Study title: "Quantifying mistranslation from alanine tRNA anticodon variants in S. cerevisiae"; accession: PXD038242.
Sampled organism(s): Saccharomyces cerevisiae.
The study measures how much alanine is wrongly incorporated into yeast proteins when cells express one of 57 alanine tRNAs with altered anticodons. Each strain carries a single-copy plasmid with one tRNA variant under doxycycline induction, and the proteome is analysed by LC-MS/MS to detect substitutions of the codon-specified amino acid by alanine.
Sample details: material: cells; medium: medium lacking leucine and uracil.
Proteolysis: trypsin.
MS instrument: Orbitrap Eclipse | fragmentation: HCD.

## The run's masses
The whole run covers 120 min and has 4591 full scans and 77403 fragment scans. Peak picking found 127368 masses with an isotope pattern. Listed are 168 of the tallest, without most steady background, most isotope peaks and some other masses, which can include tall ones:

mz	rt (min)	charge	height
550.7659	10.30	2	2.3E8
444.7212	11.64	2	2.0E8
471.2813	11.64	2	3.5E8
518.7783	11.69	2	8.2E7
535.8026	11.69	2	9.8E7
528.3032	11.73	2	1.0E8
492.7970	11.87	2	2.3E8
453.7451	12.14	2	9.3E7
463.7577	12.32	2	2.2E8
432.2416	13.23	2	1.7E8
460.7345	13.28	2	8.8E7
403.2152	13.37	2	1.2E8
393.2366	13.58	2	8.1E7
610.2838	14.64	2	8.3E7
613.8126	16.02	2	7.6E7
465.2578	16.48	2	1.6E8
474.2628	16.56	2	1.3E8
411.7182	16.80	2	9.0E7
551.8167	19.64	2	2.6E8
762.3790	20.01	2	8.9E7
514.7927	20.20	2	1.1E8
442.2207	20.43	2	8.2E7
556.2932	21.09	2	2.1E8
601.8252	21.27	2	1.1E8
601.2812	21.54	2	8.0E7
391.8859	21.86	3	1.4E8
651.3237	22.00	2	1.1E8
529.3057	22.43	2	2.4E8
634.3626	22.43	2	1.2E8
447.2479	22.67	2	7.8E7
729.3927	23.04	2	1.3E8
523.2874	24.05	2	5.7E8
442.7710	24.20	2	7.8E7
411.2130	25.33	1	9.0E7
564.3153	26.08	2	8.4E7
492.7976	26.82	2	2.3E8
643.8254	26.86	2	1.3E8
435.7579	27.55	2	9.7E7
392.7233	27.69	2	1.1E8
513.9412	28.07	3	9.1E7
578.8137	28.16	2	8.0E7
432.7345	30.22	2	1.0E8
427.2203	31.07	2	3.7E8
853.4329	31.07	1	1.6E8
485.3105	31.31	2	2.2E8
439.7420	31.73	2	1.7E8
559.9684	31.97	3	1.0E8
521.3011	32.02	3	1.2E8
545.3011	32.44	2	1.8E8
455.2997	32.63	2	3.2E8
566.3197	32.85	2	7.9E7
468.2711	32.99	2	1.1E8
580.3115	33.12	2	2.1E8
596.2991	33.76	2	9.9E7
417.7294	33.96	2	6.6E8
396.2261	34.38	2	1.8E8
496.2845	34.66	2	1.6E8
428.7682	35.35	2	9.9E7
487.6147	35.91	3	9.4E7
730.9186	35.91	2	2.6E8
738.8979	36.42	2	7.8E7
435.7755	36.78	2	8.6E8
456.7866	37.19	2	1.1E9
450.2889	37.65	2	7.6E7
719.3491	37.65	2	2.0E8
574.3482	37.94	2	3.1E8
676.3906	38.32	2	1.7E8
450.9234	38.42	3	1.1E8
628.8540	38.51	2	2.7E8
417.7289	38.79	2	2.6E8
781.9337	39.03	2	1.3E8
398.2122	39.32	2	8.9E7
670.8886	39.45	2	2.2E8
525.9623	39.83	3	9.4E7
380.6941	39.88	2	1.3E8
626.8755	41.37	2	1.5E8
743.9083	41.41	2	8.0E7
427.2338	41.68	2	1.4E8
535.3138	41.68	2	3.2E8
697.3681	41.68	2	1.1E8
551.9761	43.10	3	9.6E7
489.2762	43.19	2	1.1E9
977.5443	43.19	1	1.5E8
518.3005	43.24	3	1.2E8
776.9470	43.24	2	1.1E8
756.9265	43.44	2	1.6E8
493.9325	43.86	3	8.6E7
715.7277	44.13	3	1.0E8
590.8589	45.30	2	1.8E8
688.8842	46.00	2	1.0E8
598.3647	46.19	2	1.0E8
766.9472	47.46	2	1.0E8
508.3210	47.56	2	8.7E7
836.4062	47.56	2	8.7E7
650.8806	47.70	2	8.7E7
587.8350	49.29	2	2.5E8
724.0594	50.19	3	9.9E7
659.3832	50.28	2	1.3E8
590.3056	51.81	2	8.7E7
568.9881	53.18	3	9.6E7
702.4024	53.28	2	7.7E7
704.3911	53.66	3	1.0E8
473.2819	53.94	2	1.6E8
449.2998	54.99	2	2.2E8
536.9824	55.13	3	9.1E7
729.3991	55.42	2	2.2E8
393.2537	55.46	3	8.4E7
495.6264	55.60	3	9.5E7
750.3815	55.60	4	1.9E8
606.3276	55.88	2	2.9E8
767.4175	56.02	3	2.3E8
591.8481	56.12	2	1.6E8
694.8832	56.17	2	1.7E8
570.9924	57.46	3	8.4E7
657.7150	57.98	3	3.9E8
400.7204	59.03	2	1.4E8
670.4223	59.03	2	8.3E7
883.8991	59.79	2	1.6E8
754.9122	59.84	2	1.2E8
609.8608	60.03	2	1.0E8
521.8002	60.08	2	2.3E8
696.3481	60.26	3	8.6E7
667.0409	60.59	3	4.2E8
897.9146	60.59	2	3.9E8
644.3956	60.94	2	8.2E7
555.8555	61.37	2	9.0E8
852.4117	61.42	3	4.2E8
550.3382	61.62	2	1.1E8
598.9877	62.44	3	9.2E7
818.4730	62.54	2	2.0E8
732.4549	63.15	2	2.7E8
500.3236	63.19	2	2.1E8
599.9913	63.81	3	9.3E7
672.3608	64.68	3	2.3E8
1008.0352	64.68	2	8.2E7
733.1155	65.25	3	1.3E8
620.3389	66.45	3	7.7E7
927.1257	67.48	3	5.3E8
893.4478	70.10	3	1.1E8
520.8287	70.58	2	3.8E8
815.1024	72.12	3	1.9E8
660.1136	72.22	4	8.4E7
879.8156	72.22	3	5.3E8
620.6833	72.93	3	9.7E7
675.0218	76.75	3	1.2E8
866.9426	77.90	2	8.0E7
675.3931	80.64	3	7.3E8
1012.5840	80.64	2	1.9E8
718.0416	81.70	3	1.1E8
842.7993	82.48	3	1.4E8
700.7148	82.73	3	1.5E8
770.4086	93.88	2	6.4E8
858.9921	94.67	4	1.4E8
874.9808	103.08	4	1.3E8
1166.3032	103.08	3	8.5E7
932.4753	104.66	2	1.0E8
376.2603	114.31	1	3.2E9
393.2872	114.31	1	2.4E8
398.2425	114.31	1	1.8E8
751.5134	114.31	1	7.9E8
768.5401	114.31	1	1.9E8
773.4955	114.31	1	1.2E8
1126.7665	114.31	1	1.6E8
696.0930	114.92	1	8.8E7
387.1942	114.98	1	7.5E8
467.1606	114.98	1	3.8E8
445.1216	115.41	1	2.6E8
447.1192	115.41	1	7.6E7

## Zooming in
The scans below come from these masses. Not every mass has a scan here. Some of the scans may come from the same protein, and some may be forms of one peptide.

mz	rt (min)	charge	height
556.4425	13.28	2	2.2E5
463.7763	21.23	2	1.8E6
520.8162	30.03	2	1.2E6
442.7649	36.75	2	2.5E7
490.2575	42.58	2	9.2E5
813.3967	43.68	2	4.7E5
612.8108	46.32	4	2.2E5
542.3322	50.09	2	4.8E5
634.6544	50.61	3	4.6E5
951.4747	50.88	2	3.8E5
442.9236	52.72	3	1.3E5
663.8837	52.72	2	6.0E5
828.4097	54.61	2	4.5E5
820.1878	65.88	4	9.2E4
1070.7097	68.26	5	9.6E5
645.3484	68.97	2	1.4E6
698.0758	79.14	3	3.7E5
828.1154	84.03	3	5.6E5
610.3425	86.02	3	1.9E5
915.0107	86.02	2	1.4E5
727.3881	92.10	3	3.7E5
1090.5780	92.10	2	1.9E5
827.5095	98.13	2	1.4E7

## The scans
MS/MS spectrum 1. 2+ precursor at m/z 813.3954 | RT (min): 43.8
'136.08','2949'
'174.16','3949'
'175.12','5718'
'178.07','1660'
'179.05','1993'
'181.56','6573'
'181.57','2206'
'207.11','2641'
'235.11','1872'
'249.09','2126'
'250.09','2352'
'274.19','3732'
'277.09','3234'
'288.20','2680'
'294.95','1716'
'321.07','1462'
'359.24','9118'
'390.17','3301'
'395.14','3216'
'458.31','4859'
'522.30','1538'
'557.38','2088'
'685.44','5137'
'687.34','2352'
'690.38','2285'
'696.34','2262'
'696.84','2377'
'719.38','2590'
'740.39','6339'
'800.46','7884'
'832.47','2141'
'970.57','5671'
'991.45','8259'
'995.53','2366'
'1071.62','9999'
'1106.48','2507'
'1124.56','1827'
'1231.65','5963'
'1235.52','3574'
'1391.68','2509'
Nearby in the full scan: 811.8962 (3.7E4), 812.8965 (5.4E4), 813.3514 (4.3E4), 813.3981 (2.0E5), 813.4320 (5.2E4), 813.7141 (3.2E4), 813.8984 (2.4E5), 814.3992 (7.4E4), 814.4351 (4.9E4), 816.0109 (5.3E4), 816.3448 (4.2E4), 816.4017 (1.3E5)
Peptide matches:
1. YAC(cam)C(cam)TK(ac)DQVVALR	0.99
Source protein: NPC intracellular sterol transporter 1-related protein 1 (NCR1, Q12200)
Matched peaks:
136.08,imm(Y)
175.12,y1
207.11,a2
235.11,b2
288.20,y2
321.07,int. C(cam)C(cam)
359.24,y3
395.14,b3
458.31,y4
557.38,y5
685.44,y6
687.34,y11-H2O^2+
696.34,y11^2+
696.84,y11^2+ isotope
800.46,y7
970.57,y8
1071.62,y9
1231.65,y10
1391.68,y11

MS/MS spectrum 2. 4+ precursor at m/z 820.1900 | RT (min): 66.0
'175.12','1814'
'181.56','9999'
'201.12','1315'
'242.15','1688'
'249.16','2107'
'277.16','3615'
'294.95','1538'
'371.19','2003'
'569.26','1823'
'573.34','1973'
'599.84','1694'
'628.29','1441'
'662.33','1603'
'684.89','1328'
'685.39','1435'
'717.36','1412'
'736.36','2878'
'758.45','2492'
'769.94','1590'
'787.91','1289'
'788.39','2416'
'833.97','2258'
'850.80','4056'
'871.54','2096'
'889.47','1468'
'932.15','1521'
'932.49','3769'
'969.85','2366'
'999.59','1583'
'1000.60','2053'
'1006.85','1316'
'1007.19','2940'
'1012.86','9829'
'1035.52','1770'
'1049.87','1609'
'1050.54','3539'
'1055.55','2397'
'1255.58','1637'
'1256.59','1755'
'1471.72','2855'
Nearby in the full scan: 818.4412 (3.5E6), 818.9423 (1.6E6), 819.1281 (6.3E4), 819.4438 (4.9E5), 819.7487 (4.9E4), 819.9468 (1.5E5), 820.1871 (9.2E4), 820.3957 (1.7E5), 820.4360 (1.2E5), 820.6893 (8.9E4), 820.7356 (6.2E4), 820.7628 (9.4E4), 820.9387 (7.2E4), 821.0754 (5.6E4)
Peptide matches: no confident match

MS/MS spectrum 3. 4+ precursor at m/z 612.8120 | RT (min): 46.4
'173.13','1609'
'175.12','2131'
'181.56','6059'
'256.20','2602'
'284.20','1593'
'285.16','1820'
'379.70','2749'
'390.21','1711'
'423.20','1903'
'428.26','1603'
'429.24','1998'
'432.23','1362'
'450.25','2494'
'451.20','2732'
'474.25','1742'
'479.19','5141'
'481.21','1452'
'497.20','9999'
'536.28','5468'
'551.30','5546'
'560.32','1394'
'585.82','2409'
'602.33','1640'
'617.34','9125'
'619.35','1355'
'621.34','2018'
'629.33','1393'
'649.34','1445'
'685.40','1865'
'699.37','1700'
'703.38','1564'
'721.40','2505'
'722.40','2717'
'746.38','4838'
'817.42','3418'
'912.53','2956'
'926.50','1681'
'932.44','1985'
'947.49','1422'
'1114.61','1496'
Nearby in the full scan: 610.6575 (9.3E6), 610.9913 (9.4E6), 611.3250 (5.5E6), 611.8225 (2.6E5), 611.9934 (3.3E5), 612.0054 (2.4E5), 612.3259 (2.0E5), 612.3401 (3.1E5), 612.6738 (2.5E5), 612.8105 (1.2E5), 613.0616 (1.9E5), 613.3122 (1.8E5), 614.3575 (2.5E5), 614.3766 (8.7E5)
Peptide matches:
1. HADALIHVVDVSGTTDAEGK(ac)NTR	0.99
Source protein: Uncharacterized GTP-binding protein YGR210C (YGR210C, P42942)
Matched peaks:
175.12,y1
379.70,b7^2+
390.21,y3
429.24,b8^2+
536.28,b10^2+
560.32,y4
585.82,b11^2+
617.34,y5
621.34,b6
629.33,b12^2+
699.37,b14-H2O^2+
746.38,y6
817.42,y7
932.44,y8

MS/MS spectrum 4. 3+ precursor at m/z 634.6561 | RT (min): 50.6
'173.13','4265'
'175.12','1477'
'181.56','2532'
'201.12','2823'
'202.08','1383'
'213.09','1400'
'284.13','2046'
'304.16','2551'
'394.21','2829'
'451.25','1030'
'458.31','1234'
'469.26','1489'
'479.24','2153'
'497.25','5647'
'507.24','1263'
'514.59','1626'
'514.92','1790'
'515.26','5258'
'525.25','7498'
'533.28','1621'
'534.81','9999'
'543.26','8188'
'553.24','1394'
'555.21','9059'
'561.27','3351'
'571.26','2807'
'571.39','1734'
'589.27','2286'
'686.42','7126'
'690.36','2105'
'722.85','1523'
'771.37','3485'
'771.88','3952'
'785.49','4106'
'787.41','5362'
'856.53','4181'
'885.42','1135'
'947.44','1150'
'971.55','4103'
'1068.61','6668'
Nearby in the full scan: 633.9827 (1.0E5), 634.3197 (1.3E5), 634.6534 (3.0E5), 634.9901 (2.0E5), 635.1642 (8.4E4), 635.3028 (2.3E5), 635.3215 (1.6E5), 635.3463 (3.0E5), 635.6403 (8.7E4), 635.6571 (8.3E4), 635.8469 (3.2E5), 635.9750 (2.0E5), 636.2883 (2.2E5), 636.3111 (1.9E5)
Peptide matches:
1. LK(ac)K(ac)GTDEVC(cam)PPSFPSR	0.35
2. something unlisted	0.65
Source protein: NPC intracellular sterol transporter 1-related protein 1 (NCR1, Q12200), if the peptide is right
Matched peaks:
175.12,y1
394.21,y7^2+
690.36,y6
787.41,y7
947.44,y8

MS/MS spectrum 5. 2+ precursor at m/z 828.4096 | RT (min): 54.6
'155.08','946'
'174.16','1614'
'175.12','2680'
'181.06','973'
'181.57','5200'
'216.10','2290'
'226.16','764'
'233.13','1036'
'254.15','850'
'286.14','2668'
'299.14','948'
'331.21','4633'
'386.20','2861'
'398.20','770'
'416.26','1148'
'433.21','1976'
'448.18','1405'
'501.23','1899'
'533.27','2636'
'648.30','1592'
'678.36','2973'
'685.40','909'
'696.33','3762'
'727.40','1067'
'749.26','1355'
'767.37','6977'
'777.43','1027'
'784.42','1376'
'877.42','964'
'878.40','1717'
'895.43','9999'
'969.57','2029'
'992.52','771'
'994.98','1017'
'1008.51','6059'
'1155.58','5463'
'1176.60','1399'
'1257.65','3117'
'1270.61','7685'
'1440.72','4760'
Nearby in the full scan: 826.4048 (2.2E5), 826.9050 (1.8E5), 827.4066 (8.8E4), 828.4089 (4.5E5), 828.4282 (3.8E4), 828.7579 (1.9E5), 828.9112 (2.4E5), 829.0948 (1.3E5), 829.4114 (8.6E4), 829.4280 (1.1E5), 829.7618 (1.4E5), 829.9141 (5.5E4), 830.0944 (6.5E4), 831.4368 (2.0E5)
Peptide matches:
1. SQK(ac)DFIQAYSDGVR	0.99
Source protein: NPC intracellular sterol transporter 1-related protein 1 (NCR1, Q12200)
Matched peaks:
175.12,y1
216.10,b2
286.14,int. K(ac)D
331.21,y3
386.20,b3
433.21,int. K(ac)DF
501.23,b4
533.27,y5
648.30,b5
696.33,y6
767.37,y7
877.42,y8-H2O
878.40,y8-NH3
895.43,y8
1008.51,y9
1155.58,y10
1270.61,y11
1440.72,y12

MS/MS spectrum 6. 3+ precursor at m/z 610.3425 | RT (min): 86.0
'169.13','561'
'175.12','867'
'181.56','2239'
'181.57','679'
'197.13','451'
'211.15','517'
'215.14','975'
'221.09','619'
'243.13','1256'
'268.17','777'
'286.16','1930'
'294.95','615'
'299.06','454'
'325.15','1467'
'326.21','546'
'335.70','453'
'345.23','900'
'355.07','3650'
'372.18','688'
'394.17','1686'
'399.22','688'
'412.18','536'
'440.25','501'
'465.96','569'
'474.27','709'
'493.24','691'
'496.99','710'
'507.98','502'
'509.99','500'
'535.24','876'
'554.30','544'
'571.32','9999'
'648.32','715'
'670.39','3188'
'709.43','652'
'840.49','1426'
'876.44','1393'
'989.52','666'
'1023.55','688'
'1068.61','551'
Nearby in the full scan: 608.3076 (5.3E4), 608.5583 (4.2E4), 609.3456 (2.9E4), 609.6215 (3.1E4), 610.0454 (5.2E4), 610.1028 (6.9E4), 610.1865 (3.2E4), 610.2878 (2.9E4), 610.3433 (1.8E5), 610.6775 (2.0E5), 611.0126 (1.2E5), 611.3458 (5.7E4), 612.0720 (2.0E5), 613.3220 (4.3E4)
Peptide matches:
1. LEEYLLDLK(ac)VPEGLR	0.99
Source protein: NPC intracellular sterol transporter 1-related protein 1 (NCR1, Q12200)
Matched peaks:
169.13,int. VP-CO
175.12,y1
197.13,int. VP
215.14,a2
243.13,b2
286.16,y5^2+
335.70,y6^2+
345.23,y3
372.18,b3
399.22,int. DLK(ac)
474.27,y4
535.24,b4
554.30,y5-NH3
571.32,y5
648.32,b5
670.39,y6
840.49,y7
876.44,b7
989.52,b8
1068.61,y9

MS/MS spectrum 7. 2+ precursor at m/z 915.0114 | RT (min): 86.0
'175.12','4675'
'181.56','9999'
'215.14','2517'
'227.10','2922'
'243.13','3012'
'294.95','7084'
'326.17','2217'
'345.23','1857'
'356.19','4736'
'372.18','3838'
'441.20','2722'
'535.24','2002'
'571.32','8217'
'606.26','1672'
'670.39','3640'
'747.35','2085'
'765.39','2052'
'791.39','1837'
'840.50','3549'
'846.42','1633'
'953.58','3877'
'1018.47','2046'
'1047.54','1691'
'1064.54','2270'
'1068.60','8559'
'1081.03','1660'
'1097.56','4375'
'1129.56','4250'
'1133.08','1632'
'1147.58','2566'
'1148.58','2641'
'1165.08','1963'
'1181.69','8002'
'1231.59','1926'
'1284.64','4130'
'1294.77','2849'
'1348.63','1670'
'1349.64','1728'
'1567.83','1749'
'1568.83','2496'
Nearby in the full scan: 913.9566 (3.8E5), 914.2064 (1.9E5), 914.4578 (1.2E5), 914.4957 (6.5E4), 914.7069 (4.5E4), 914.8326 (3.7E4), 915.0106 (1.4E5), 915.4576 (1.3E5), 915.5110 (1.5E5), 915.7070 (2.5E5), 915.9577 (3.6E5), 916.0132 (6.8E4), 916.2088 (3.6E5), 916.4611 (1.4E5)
The same neutral mass as scan 6, in a different charge state and at about the same time. The peaks in common include scan 6's b3, b4, y1, y3, y5, y6, y7 and y9.
Peptide matches:
1. LEEYLLDLK(ac)VPEGLR	0.99
Source protein: NPC intracellular sterol transporter 1-related protein 1 (NCR1, Q12200)
Matched peaks:
175.12,y1
215.14,a2
227.10,int. PE
243.13,b2
326.17,int. VPE
345.23,y3
372.18,b3
535.24,b4
571.32,y5
670.39,y6
840.50,y7
953.58,y8
1068.60,y9
1181.69,y10
1294.77,y11

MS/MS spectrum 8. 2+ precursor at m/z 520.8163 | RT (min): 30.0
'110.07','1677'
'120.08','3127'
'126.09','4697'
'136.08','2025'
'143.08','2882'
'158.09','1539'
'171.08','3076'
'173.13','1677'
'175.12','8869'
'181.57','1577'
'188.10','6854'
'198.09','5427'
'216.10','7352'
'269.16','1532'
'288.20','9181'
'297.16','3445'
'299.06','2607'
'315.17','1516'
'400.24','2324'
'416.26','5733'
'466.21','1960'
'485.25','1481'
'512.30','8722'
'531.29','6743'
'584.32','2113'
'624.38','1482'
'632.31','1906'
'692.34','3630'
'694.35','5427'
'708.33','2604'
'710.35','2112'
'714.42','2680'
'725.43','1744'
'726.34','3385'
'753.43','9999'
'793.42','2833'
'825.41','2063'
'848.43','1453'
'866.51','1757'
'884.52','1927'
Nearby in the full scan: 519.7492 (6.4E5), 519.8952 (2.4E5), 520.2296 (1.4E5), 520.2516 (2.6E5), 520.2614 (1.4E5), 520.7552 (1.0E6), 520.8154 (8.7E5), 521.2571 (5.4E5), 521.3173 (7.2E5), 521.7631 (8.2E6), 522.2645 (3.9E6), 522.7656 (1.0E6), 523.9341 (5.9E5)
Peptide matches:
1. RK(ac)PSIELR	0.99
Source protein: V-type proton ATPase subunit f (YPR170W-B, P0C5R9)
Matched peaks:
126.09,imm(K(ac)-NH3)
158.09,y1-NH3
175.12,y1
288.20,y2
512.30,parent-NH3^2+
624.38,b5
714.42,y6
725.43,a6
753.43,b6
866.51,b7
884.52,y7

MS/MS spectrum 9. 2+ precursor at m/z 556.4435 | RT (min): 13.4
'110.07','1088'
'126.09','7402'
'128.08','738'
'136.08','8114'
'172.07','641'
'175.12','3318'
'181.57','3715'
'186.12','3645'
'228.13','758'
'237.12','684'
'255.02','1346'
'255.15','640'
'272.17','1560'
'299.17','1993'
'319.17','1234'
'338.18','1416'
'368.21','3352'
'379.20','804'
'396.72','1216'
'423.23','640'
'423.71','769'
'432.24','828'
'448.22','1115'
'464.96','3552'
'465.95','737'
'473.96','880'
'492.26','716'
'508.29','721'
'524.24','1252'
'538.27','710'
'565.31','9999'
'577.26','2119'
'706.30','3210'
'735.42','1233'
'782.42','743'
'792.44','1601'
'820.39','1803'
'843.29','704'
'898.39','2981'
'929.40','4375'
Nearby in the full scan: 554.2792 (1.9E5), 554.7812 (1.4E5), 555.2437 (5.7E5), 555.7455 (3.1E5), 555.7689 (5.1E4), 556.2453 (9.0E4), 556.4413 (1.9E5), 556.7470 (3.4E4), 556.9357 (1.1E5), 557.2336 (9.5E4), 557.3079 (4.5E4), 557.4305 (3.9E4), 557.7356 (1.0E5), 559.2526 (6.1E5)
Peptide matches: not identified

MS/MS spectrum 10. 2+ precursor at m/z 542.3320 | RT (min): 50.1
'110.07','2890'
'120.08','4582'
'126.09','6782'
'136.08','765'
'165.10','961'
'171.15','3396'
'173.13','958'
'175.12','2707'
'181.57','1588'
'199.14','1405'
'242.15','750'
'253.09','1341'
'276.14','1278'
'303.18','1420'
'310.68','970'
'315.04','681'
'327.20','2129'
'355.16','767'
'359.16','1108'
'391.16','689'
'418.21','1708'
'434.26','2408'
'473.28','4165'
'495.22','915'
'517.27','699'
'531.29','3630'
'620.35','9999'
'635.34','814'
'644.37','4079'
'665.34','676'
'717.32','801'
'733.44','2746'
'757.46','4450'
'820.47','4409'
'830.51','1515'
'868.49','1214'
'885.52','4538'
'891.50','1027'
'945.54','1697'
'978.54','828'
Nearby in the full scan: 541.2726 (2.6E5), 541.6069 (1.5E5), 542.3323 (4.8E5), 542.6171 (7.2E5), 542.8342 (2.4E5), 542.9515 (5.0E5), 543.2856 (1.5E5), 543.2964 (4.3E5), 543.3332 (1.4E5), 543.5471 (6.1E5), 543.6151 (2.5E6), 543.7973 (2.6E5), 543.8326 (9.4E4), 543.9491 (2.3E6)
Peptide matches:
1. VVQLLIQDR	0.99
Source protein: Uracil-DNA glycosylase (UNG1, P12887)
Matched peaks:
171.15,a2
175.12,y1
199.14,b2
327.20,b3
418.21,y3
434.26,y7-H2O^2+
531.29,y4
644.37,y5
757.46,y6
868.49,y7-NH3
885.52,y7

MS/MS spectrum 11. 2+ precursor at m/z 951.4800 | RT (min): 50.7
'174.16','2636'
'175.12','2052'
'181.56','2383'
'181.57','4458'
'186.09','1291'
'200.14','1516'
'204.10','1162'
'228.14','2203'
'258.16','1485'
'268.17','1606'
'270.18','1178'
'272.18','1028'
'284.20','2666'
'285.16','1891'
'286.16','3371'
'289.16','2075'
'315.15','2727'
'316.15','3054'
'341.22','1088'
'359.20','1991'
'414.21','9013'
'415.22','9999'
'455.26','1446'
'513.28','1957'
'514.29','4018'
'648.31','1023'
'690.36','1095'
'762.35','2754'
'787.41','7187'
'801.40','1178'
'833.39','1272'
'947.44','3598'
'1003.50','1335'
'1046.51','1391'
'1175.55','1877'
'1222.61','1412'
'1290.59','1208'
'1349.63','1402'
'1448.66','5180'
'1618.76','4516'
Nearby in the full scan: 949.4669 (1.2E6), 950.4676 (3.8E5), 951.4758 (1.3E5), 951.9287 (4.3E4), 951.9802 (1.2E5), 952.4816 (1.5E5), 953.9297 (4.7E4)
Peptide matches:
1. LK(ac)K(ac)GTDEVC(cam)PPSFPSR	0.90
Source protein: NPC intracellular sterol transporter 1-related protein 1 (NCR1, Q12200)
Matched peaks:
175.12,y1
284.20,b2
359.20,y3
690.36,y6
787.41,y7
947.44,y8
1046.51,y9
1175.55,y10
1290.59,y11
1448.66,y13
1618.76,y14

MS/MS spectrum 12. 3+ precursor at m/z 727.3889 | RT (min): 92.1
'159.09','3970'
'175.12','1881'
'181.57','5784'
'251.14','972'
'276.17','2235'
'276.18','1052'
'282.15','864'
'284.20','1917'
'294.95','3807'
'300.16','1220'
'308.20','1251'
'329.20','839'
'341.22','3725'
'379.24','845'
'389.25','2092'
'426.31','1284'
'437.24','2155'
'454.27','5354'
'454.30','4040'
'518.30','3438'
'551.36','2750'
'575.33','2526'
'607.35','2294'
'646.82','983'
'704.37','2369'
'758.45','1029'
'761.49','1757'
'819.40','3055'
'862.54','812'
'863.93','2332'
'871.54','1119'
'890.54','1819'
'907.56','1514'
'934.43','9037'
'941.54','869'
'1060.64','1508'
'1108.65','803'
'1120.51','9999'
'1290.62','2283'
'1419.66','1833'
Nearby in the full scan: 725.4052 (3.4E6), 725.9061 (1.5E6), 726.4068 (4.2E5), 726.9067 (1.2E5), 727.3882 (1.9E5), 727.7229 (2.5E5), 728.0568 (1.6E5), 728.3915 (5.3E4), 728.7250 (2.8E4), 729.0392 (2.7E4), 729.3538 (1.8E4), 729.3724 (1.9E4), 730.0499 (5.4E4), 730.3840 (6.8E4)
Peptide matches:
1. LK(ac)GLPPLEK(ac)WDDEWITR	0.75
2. (ac)-LKGLPPLEK(ac)WDDEWITR	0.05
3. something unlisted	0.20
Source protein: Uncharacterized GTP-binding protein YGR210C (YGR210C, P42942), if the peptide is right
Matched peaks for the leading candidate:
159.09,imm(W)
175.12,y1
276.17,y2
276.18,b5^2+
282.15,int. EK(ac)-H2O
284.20,b2
300.16,int. EK(ac)
308.20,int. LPP
341.22,b3
389.25,y3
426.31,a4
437.24,int. PPLE
454.30,b4
551.36,b5
575.33,y4
607.35,int. PPLEK(ac)
704.37,y5
761.49,b7
819.40,y6
862.54,a8
863.93,y13^2+
890.54,b8
934.43,y7
1060.64,b9
1120.51,y8
1290.62,y9
1419.66,y10

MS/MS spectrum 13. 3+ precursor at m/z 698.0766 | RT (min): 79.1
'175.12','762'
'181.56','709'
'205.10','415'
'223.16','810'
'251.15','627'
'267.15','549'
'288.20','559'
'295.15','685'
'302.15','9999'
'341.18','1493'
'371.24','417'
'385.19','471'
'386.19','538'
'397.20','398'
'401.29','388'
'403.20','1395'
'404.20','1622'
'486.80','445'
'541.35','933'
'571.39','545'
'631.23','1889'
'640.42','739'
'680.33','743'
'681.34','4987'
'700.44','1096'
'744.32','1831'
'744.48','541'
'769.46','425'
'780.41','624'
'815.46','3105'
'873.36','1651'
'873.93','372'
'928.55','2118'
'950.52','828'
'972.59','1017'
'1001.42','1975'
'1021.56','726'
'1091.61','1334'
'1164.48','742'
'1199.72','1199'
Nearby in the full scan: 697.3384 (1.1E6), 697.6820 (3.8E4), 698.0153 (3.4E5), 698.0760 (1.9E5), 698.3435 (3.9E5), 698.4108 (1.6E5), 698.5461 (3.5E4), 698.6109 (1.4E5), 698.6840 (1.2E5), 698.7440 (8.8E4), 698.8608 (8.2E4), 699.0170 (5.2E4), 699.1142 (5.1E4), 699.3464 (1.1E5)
Peptide matches:
1. HIPIK(ac)LLDVAGLVPGAHSGR	0.90
Source protein: Uncharacterized GTP-binding protein YGR210C (YGR210C, P42942)
Matched peaks:
175.12,y1
223.16,a2
251.15,b2
341.18,y7^2+
486.80,b8^2+
681.34,y7
744.48,b6
780.41,y8
950.52,y10
972.59,b8
1021.56,y11
1199.72,b11

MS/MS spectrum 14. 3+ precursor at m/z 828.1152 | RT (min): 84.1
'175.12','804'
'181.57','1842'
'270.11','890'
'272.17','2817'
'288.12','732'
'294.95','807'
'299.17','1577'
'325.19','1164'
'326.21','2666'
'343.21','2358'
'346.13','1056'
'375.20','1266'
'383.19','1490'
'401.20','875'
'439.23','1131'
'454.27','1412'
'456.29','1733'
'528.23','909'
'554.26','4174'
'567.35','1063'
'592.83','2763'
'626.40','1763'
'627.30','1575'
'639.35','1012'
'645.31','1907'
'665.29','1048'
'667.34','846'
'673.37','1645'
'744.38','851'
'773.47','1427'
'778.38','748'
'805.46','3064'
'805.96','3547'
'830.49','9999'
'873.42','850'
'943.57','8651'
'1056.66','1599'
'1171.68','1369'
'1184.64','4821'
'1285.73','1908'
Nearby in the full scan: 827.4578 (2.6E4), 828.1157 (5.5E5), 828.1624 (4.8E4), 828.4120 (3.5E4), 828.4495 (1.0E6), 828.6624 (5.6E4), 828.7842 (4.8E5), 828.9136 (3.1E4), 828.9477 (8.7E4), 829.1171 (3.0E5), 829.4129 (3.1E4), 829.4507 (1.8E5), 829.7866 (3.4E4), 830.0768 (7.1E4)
Peptide matches:
1. VSEESLVEPGK(ac)NDILGFK(ac)IAPR	0.90
Source protein: Uncharacterized GTP-binding protein YGR210C (YGR210C, P42942)
Matched peaks:
175.12,y1
272.17,y2
325.19,int. PGK(ac)
343.21,y3
346.13,int. SEE
375.20,int. GFK(ac)
383.19,int. VEPG
439.23,int. PGK(ac)N
456.29,y4
554.26,int. PGK(ac)ND
626.40,y5
627.30,b6-H2O
645.31,b6
667.34,int. PGK(ac)NDI
744.38,b7
773.47,y6
805.46,y14^2+
805.96,y14^2+ isotope
830.49,y7
873.42,b8
943.57,y8
1056.66,y9
1171.68,y10
1285.73,y11

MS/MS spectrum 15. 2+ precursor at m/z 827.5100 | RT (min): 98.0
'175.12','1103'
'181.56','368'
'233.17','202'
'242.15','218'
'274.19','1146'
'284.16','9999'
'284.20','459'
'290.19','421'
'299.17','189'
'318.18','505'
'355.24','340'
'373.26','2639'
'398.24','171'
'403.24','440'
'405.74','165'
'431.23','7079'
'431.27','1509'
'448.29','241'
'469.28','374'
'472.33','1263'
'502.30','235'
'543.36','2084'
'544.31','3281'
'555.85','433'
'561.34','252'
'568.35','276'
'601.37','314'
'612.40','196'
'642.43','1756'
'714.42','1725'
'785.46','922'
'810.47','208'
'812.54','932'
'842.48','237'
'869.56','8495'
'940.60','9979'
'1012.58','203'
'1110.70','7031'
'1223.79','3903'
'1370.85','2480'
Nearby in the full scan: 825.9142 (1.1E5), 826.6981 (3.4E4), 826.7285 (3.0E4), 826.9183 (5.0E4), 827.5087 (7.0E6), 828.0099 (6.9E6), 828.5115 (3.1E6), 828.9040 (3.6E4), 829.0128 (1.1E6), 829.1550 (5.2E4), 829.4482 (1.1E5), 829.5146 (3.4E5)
Peptide matches: unidentified

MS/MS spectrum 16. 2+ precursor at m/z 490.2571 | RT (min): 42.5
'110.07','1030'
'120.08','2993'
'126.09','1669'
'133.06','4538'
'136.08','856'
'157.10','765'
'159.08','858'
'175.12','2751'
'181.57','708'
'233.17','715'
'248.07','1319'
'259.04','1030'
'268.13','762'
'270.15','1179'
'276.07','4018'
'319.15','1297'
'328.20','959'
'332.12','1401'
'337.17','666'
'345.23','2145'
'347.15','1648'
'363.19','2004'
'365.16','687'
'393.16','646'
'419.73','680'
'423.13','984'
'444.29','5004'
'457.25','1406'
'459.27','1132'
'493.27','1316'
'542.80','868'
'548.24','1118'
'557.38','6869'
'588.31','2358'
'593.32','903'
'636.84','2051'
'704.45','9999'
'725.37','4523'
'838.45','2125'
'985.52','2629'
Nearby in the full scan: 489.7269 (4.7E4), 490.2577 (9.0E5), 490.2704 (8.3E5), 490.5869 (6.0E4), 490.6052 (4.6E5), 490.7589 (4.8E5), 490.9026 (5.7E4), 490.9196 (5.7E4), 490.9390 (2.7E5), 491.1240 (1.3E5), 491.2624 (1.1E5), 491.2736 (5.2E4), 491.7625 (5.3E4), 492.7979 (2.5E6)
Peptide matches:
1. DC(cam)FLVK(ac)R	0.99
Source protein: Uncharacterized GTP-binding protein YGR210C (YGR210C, P42942)
Matched peaks:
120.08,imm(F)
126.09,imm(K(ac)-NH3)
175.12,y1
248.07,a2
276.07,b2
328.20,y2-NH3
345.23,y2
423.13,b3
444.29,y3
557.38,y4
704.45,y5
Probably co-isolated: VPSTVFIHENGIR (3+, m/z 490.27): y4 459.27, y5 588.31, y6 725.37, y7 838.45, y8 985.52

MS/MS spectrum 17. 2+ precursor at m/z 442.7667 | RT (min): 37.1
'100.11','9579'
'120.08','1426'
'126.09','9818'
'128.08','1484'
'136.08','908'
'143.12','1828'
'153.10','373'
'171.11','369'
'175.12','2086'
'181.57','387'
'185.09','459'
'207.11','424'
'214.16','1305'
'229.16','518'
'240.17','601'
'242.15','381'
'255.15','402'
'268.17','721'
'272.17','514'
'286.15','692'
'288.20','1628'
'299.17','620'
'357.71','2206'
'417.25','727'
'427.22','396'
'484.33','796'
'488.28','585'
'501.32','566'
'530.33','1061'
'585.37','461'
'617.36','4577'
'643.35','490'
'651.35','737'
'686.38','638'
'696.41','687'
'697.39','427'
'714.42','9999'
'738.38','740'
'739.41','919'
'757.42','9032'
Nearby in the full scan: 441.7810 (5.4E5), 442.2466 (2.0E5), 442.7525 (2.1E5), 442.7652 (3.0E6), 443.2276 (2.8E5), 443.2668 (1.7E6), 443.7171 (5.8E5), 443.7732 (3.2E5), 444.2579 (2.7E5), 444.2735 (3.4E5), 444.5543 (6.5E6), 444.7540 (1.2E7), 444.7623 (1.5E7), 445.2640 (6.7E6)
Relative to scan 8, this peptide measures about 156.10 Da lighter. The peaks in common include scan 8's y1, y2 and y6.
Peptide matches:
1. K(ac)PSIELR	0.80
2. (ac)-KPSIELR	0.20
Source protein: V-type proton ATPase subunit f (YPR170W-B, P0C5R9)
Matched peaks for the leading candidate:
126.09,imm(K(ac)-NH3)
143.12,a1
175.12,y1
240.17,a2
268.17,b2
288.20,y2
357.71,y6^2+
417.25,y3
427.22,int. PSIE
530.33,y4
617.36,y5
696.41,y6-H2O
697.39,y6-NH3
714.42,y6

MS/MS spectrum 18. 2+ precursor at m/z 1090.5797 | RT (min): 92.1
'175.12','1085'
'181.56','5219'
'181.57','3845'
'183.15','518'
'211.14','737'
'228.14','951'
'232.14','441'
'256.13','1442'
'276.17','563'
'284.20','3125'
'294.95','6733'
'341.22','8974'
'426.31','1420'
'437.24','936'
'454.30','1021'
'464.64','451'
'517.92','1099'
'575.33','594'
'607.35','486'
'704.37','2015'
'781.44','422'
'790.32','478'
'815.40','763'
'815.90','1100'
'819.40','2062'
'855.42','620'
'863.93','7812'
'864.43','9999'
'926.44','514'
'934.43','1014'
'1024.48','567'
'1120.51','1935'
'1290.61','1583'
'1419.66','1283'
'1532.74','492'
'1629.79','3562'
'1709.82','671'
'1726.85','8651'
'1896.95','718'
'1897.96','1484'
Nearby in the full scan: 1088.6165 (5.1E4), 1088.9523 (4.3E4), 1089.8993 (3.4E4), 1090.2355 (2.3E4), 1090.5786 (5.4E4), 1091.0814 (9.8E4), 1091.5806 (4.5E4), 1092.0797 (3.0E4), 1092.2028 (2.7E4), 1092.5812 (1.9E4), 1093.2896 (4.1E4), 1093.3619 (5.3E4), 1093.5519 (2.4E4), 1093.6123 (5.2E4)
Peptide matches:
1. LK(ac)GLPPLEK(ac)WDDEWITR	0.90
Source protein: Uncharacterized GTP-binding protein YGR210C (YGR210C, P42942)
Matched peaks:
175.12,y1
183.15,int. LP-CO
211.14,int. LP
228.14,int. K(ac)G
276.17,y2
284.20,b2
341.22,b3
426.31,a4
437.24,int. PPLE
454.30,b4
575.33,y4
607.35,int. PPLEK(ac)
704.37,y5
815.40,y12^2+
815.90,y12^2+ isotope
819.40,y6
863.93,y13^2+
864.43,y13^2+ isotope
934.43,y7
1120.51,y8
1290.61,y9
1419.66,y10
1532.74,y11
1629.79,y12
1709.82,y13-NH3
1726.85,y13
1896.95,y15
1897.96,y15 isotope

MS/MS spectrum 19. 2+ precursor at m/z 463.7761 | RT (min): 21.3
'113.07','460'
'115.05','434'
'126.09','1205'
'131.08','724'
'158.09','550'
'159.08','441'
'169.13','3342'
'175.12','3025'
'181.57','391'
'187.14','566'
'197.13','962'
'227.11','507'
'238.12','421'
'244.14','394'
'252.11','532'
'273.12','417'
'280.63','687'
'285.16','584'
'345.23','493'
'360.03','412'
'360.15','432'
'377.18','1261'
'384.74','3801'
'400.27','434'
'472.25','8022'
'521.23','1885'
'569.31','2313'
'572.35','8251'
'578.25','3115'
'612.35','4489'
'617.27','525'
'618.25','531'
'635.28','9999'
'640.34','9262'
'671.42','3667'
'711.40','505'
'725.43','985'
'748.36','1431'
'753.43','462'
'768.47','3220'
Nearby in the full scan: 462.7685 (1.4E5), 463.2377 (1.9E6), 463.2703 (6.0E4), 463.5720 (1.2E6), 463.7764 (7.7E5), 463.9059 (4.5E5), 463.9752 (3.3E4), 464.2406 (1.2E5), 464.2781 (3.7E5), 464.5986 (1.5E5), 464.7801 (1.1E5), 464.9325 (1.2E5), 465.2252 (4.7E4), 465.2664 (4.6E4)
Peptide matches:
1. GTPVGK(ac)VAR	0.99
Source protein: Uncharacterized GTP-binding protein YGR210C (YGR210C, P42942)
Matched peaks:
126.09,imm(K(ac)-NH3)
131.08,a2
158.09,y1-NH3
159.08,b2
175.12,y1
238.12,b3-H2O
345.23,y3
384.74,y7^2+
572.35,y5
671.42,y6
768.47,y7
Probably co-isolated: SRLDPALGGGSSDR (3+, m/z 463.24): b2 244.14, y3 377.18, b4 472.25, y5 521.23, b5 569.31, y6 578.25, y7 635.28, b6 640.34, y8 748.36, b7 753.43

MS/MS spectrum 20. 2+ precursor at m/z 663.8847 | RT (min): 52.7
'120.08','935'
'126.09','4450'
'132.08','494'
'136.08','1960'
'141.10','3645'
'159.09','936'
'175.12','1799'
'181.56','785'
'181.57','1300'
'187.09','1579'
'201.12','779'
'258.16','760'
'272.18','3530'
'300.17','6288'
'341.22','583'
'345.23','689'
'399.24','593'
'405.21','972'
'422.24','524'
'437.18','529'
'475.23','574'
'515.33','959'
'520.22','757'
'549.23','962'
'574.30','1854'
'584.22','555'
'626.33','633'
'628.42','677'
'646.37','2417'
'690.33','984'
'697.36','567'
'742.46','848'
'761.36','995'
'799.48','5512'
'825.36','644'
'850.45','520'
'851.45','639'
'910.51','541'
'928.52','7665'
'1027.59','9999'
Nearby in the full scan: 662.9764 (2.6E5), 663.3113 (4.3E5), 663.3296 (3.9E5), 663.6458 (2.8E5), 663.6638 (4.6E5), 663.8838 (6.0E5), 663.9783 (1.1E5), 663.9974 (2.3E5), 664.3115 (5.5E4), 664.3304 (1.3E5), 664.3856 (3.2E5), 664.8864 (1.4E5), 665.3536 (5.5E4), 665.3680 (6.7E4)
Peptide matches:
1. LWVEGNLK(ac)K(ac)R	0.90
Source protein: Uncharacterized GTP-binding protein YGR210C (YGR210C, P42942)
Matched peaks:
126.09,imm(K(ac)-NH3)
159.09,imm(W)
175.12,y1
272.18,a2
300.17,b2
341.22,int. K(ac)K(ac)
345.23,y2
399.24,b3
515.33,y3
628.42,y4
742.46,y5
799.48,y6
910.51,y7-H2O
928.52,y7
1027.59,y8

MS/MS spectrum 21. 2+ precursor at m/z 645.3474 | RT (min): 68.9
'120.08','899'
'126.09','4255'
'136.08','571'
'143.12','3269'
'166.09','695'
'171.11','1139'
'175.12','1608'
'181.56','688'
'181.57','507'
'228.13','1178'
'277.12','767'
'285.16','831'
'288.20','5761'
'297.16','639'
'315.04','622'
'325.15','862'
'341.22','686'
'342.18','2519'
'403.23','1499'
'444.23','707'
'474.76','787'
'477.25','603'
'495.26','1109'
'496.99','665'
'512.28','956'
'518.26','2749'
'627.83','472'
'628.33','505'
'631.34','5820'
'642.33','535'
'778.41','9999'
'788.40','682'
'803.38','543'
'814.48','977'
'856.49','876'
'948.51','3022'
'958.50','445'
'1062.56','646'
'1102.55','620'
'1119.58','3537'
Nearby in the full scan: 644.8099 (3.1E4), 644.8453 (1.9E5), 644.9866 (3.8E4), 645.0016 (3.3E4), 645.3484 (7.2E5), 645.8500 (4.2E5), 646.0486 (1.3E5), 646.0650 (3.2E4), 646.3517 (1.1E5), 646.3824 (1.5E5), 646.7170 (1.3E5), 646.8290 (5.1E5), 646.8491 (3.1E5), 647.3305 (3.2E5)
Peptide matches:
1. GLGNK(ac)FLDDLR	0.99
Source protein: Uncharacterized GTP-binding protein YGR210C (YGR210C, P42942)
Matched peaks:
120.08,imm(F)
126.09,imm(K(ac)-NH3)
143.12,a2
171.11,b2
175.12,y1
228.13,b3
285.16,int. NK(ac)
288.20,y2
325.15,b4-NH3
342.18,b4
403.23,y3
474.76,y7^2+
495.26,b5-NH3
512.28,b5
518.26,y4
631.34,y5
642.33,b6-NH3
778.41,y6
948.51,y7
1062.56,y8
1102.55,y9-NH3
1119.58,y9

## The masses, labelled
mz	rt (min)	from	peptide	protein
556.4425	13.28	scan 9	unknown	-
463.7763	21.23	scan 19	GTPVGK(ac)VAR	YGR210C
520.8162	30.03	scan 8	RK(ac)PSIELR	YPR170W-B
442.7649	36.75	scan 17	K(ac)PSIELR (site uncertain)	YPR170W-B
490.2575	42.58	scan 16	DC(cam)FLVK(ac)R	YGR210C
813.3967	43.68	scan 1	YAC(cam)C(cam)TK(ac)DQVVALR	NCR1
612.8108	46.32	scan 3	HADALIHVVDVSGTTDAEGK(ac)NTR	YGR210C
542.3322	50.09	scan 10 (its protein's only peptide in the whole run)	VVQLLIQDR	UNG1 (rests on one peptide)
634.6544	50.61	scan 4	LK(ac)K(ac)GTDEVC(cam)PPSFPSR (only a guess)	NCR1, if the peptide is right
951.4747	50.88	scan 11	LK(ac)K(ac)GTDEVC(cam)PPSFPSR	NCR1
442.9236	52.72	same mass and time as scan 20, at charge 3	LWVEGNLK(ac)K(ac)R	YGR210C
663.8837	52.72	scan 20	LWVEGNLK(ac)K(ac)R	YGR210C
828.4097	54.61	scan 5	SQK(ac)DFIQAYSDGVR	NCR1
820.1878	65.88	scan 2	unknown	-
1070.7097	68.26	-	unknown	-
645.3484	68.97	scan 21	GLGNK(ac)FLDDLR	YGR210C
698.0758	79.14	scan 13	HIPIK(ac)LLDVAGLVPGAHSGR	YGR210C
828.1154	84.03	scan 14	VSEESLVEPGK(ac)NDILGFK(ac)IAPR	YGR210C
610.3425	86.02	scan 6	LEEYLLDLK(ac)VPEGLR	NCR1
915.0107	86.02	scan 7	LEEYLLDLK(ac)VPEGLR	NCR1
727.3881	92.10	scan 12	LK(ac)GLPPLEK(ac)WDDEWITR (uncertain)	YGR210C, if the peptide is right
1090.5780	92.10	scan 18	LK(ac)GLPPLEK(ac)WDDEWITR	YGR210C
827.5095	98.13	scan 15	unknown	-

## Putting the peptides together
- Scans 1, 5, 6, 7 and 11: 4 peptides of NPC intracellular sterol transporter 1-related protein 1 (NCR1, Q12200). These scans cover residues 73-85, 525-539, 871-886 and 958-971 of its 1170 residues. Scan 4 may belong here too.
- Scans 3, 13, 14, 16, 18, 19, 20 and 21: 8 peptides of Uncharacterized GTP-binding protein YGR210C (YGR210C, P42942). These scans cover residues 76-129, 146-155, 195-211, 353-368 and 388-409 of its 411 residues. Scan 12 may belong here too.
- Scans 8 and 17: 2 peptides of V-type proton ATPase subunit f (YPR170W-B, P0C5R9). These scans cover residues 78-85 of its 85 residues.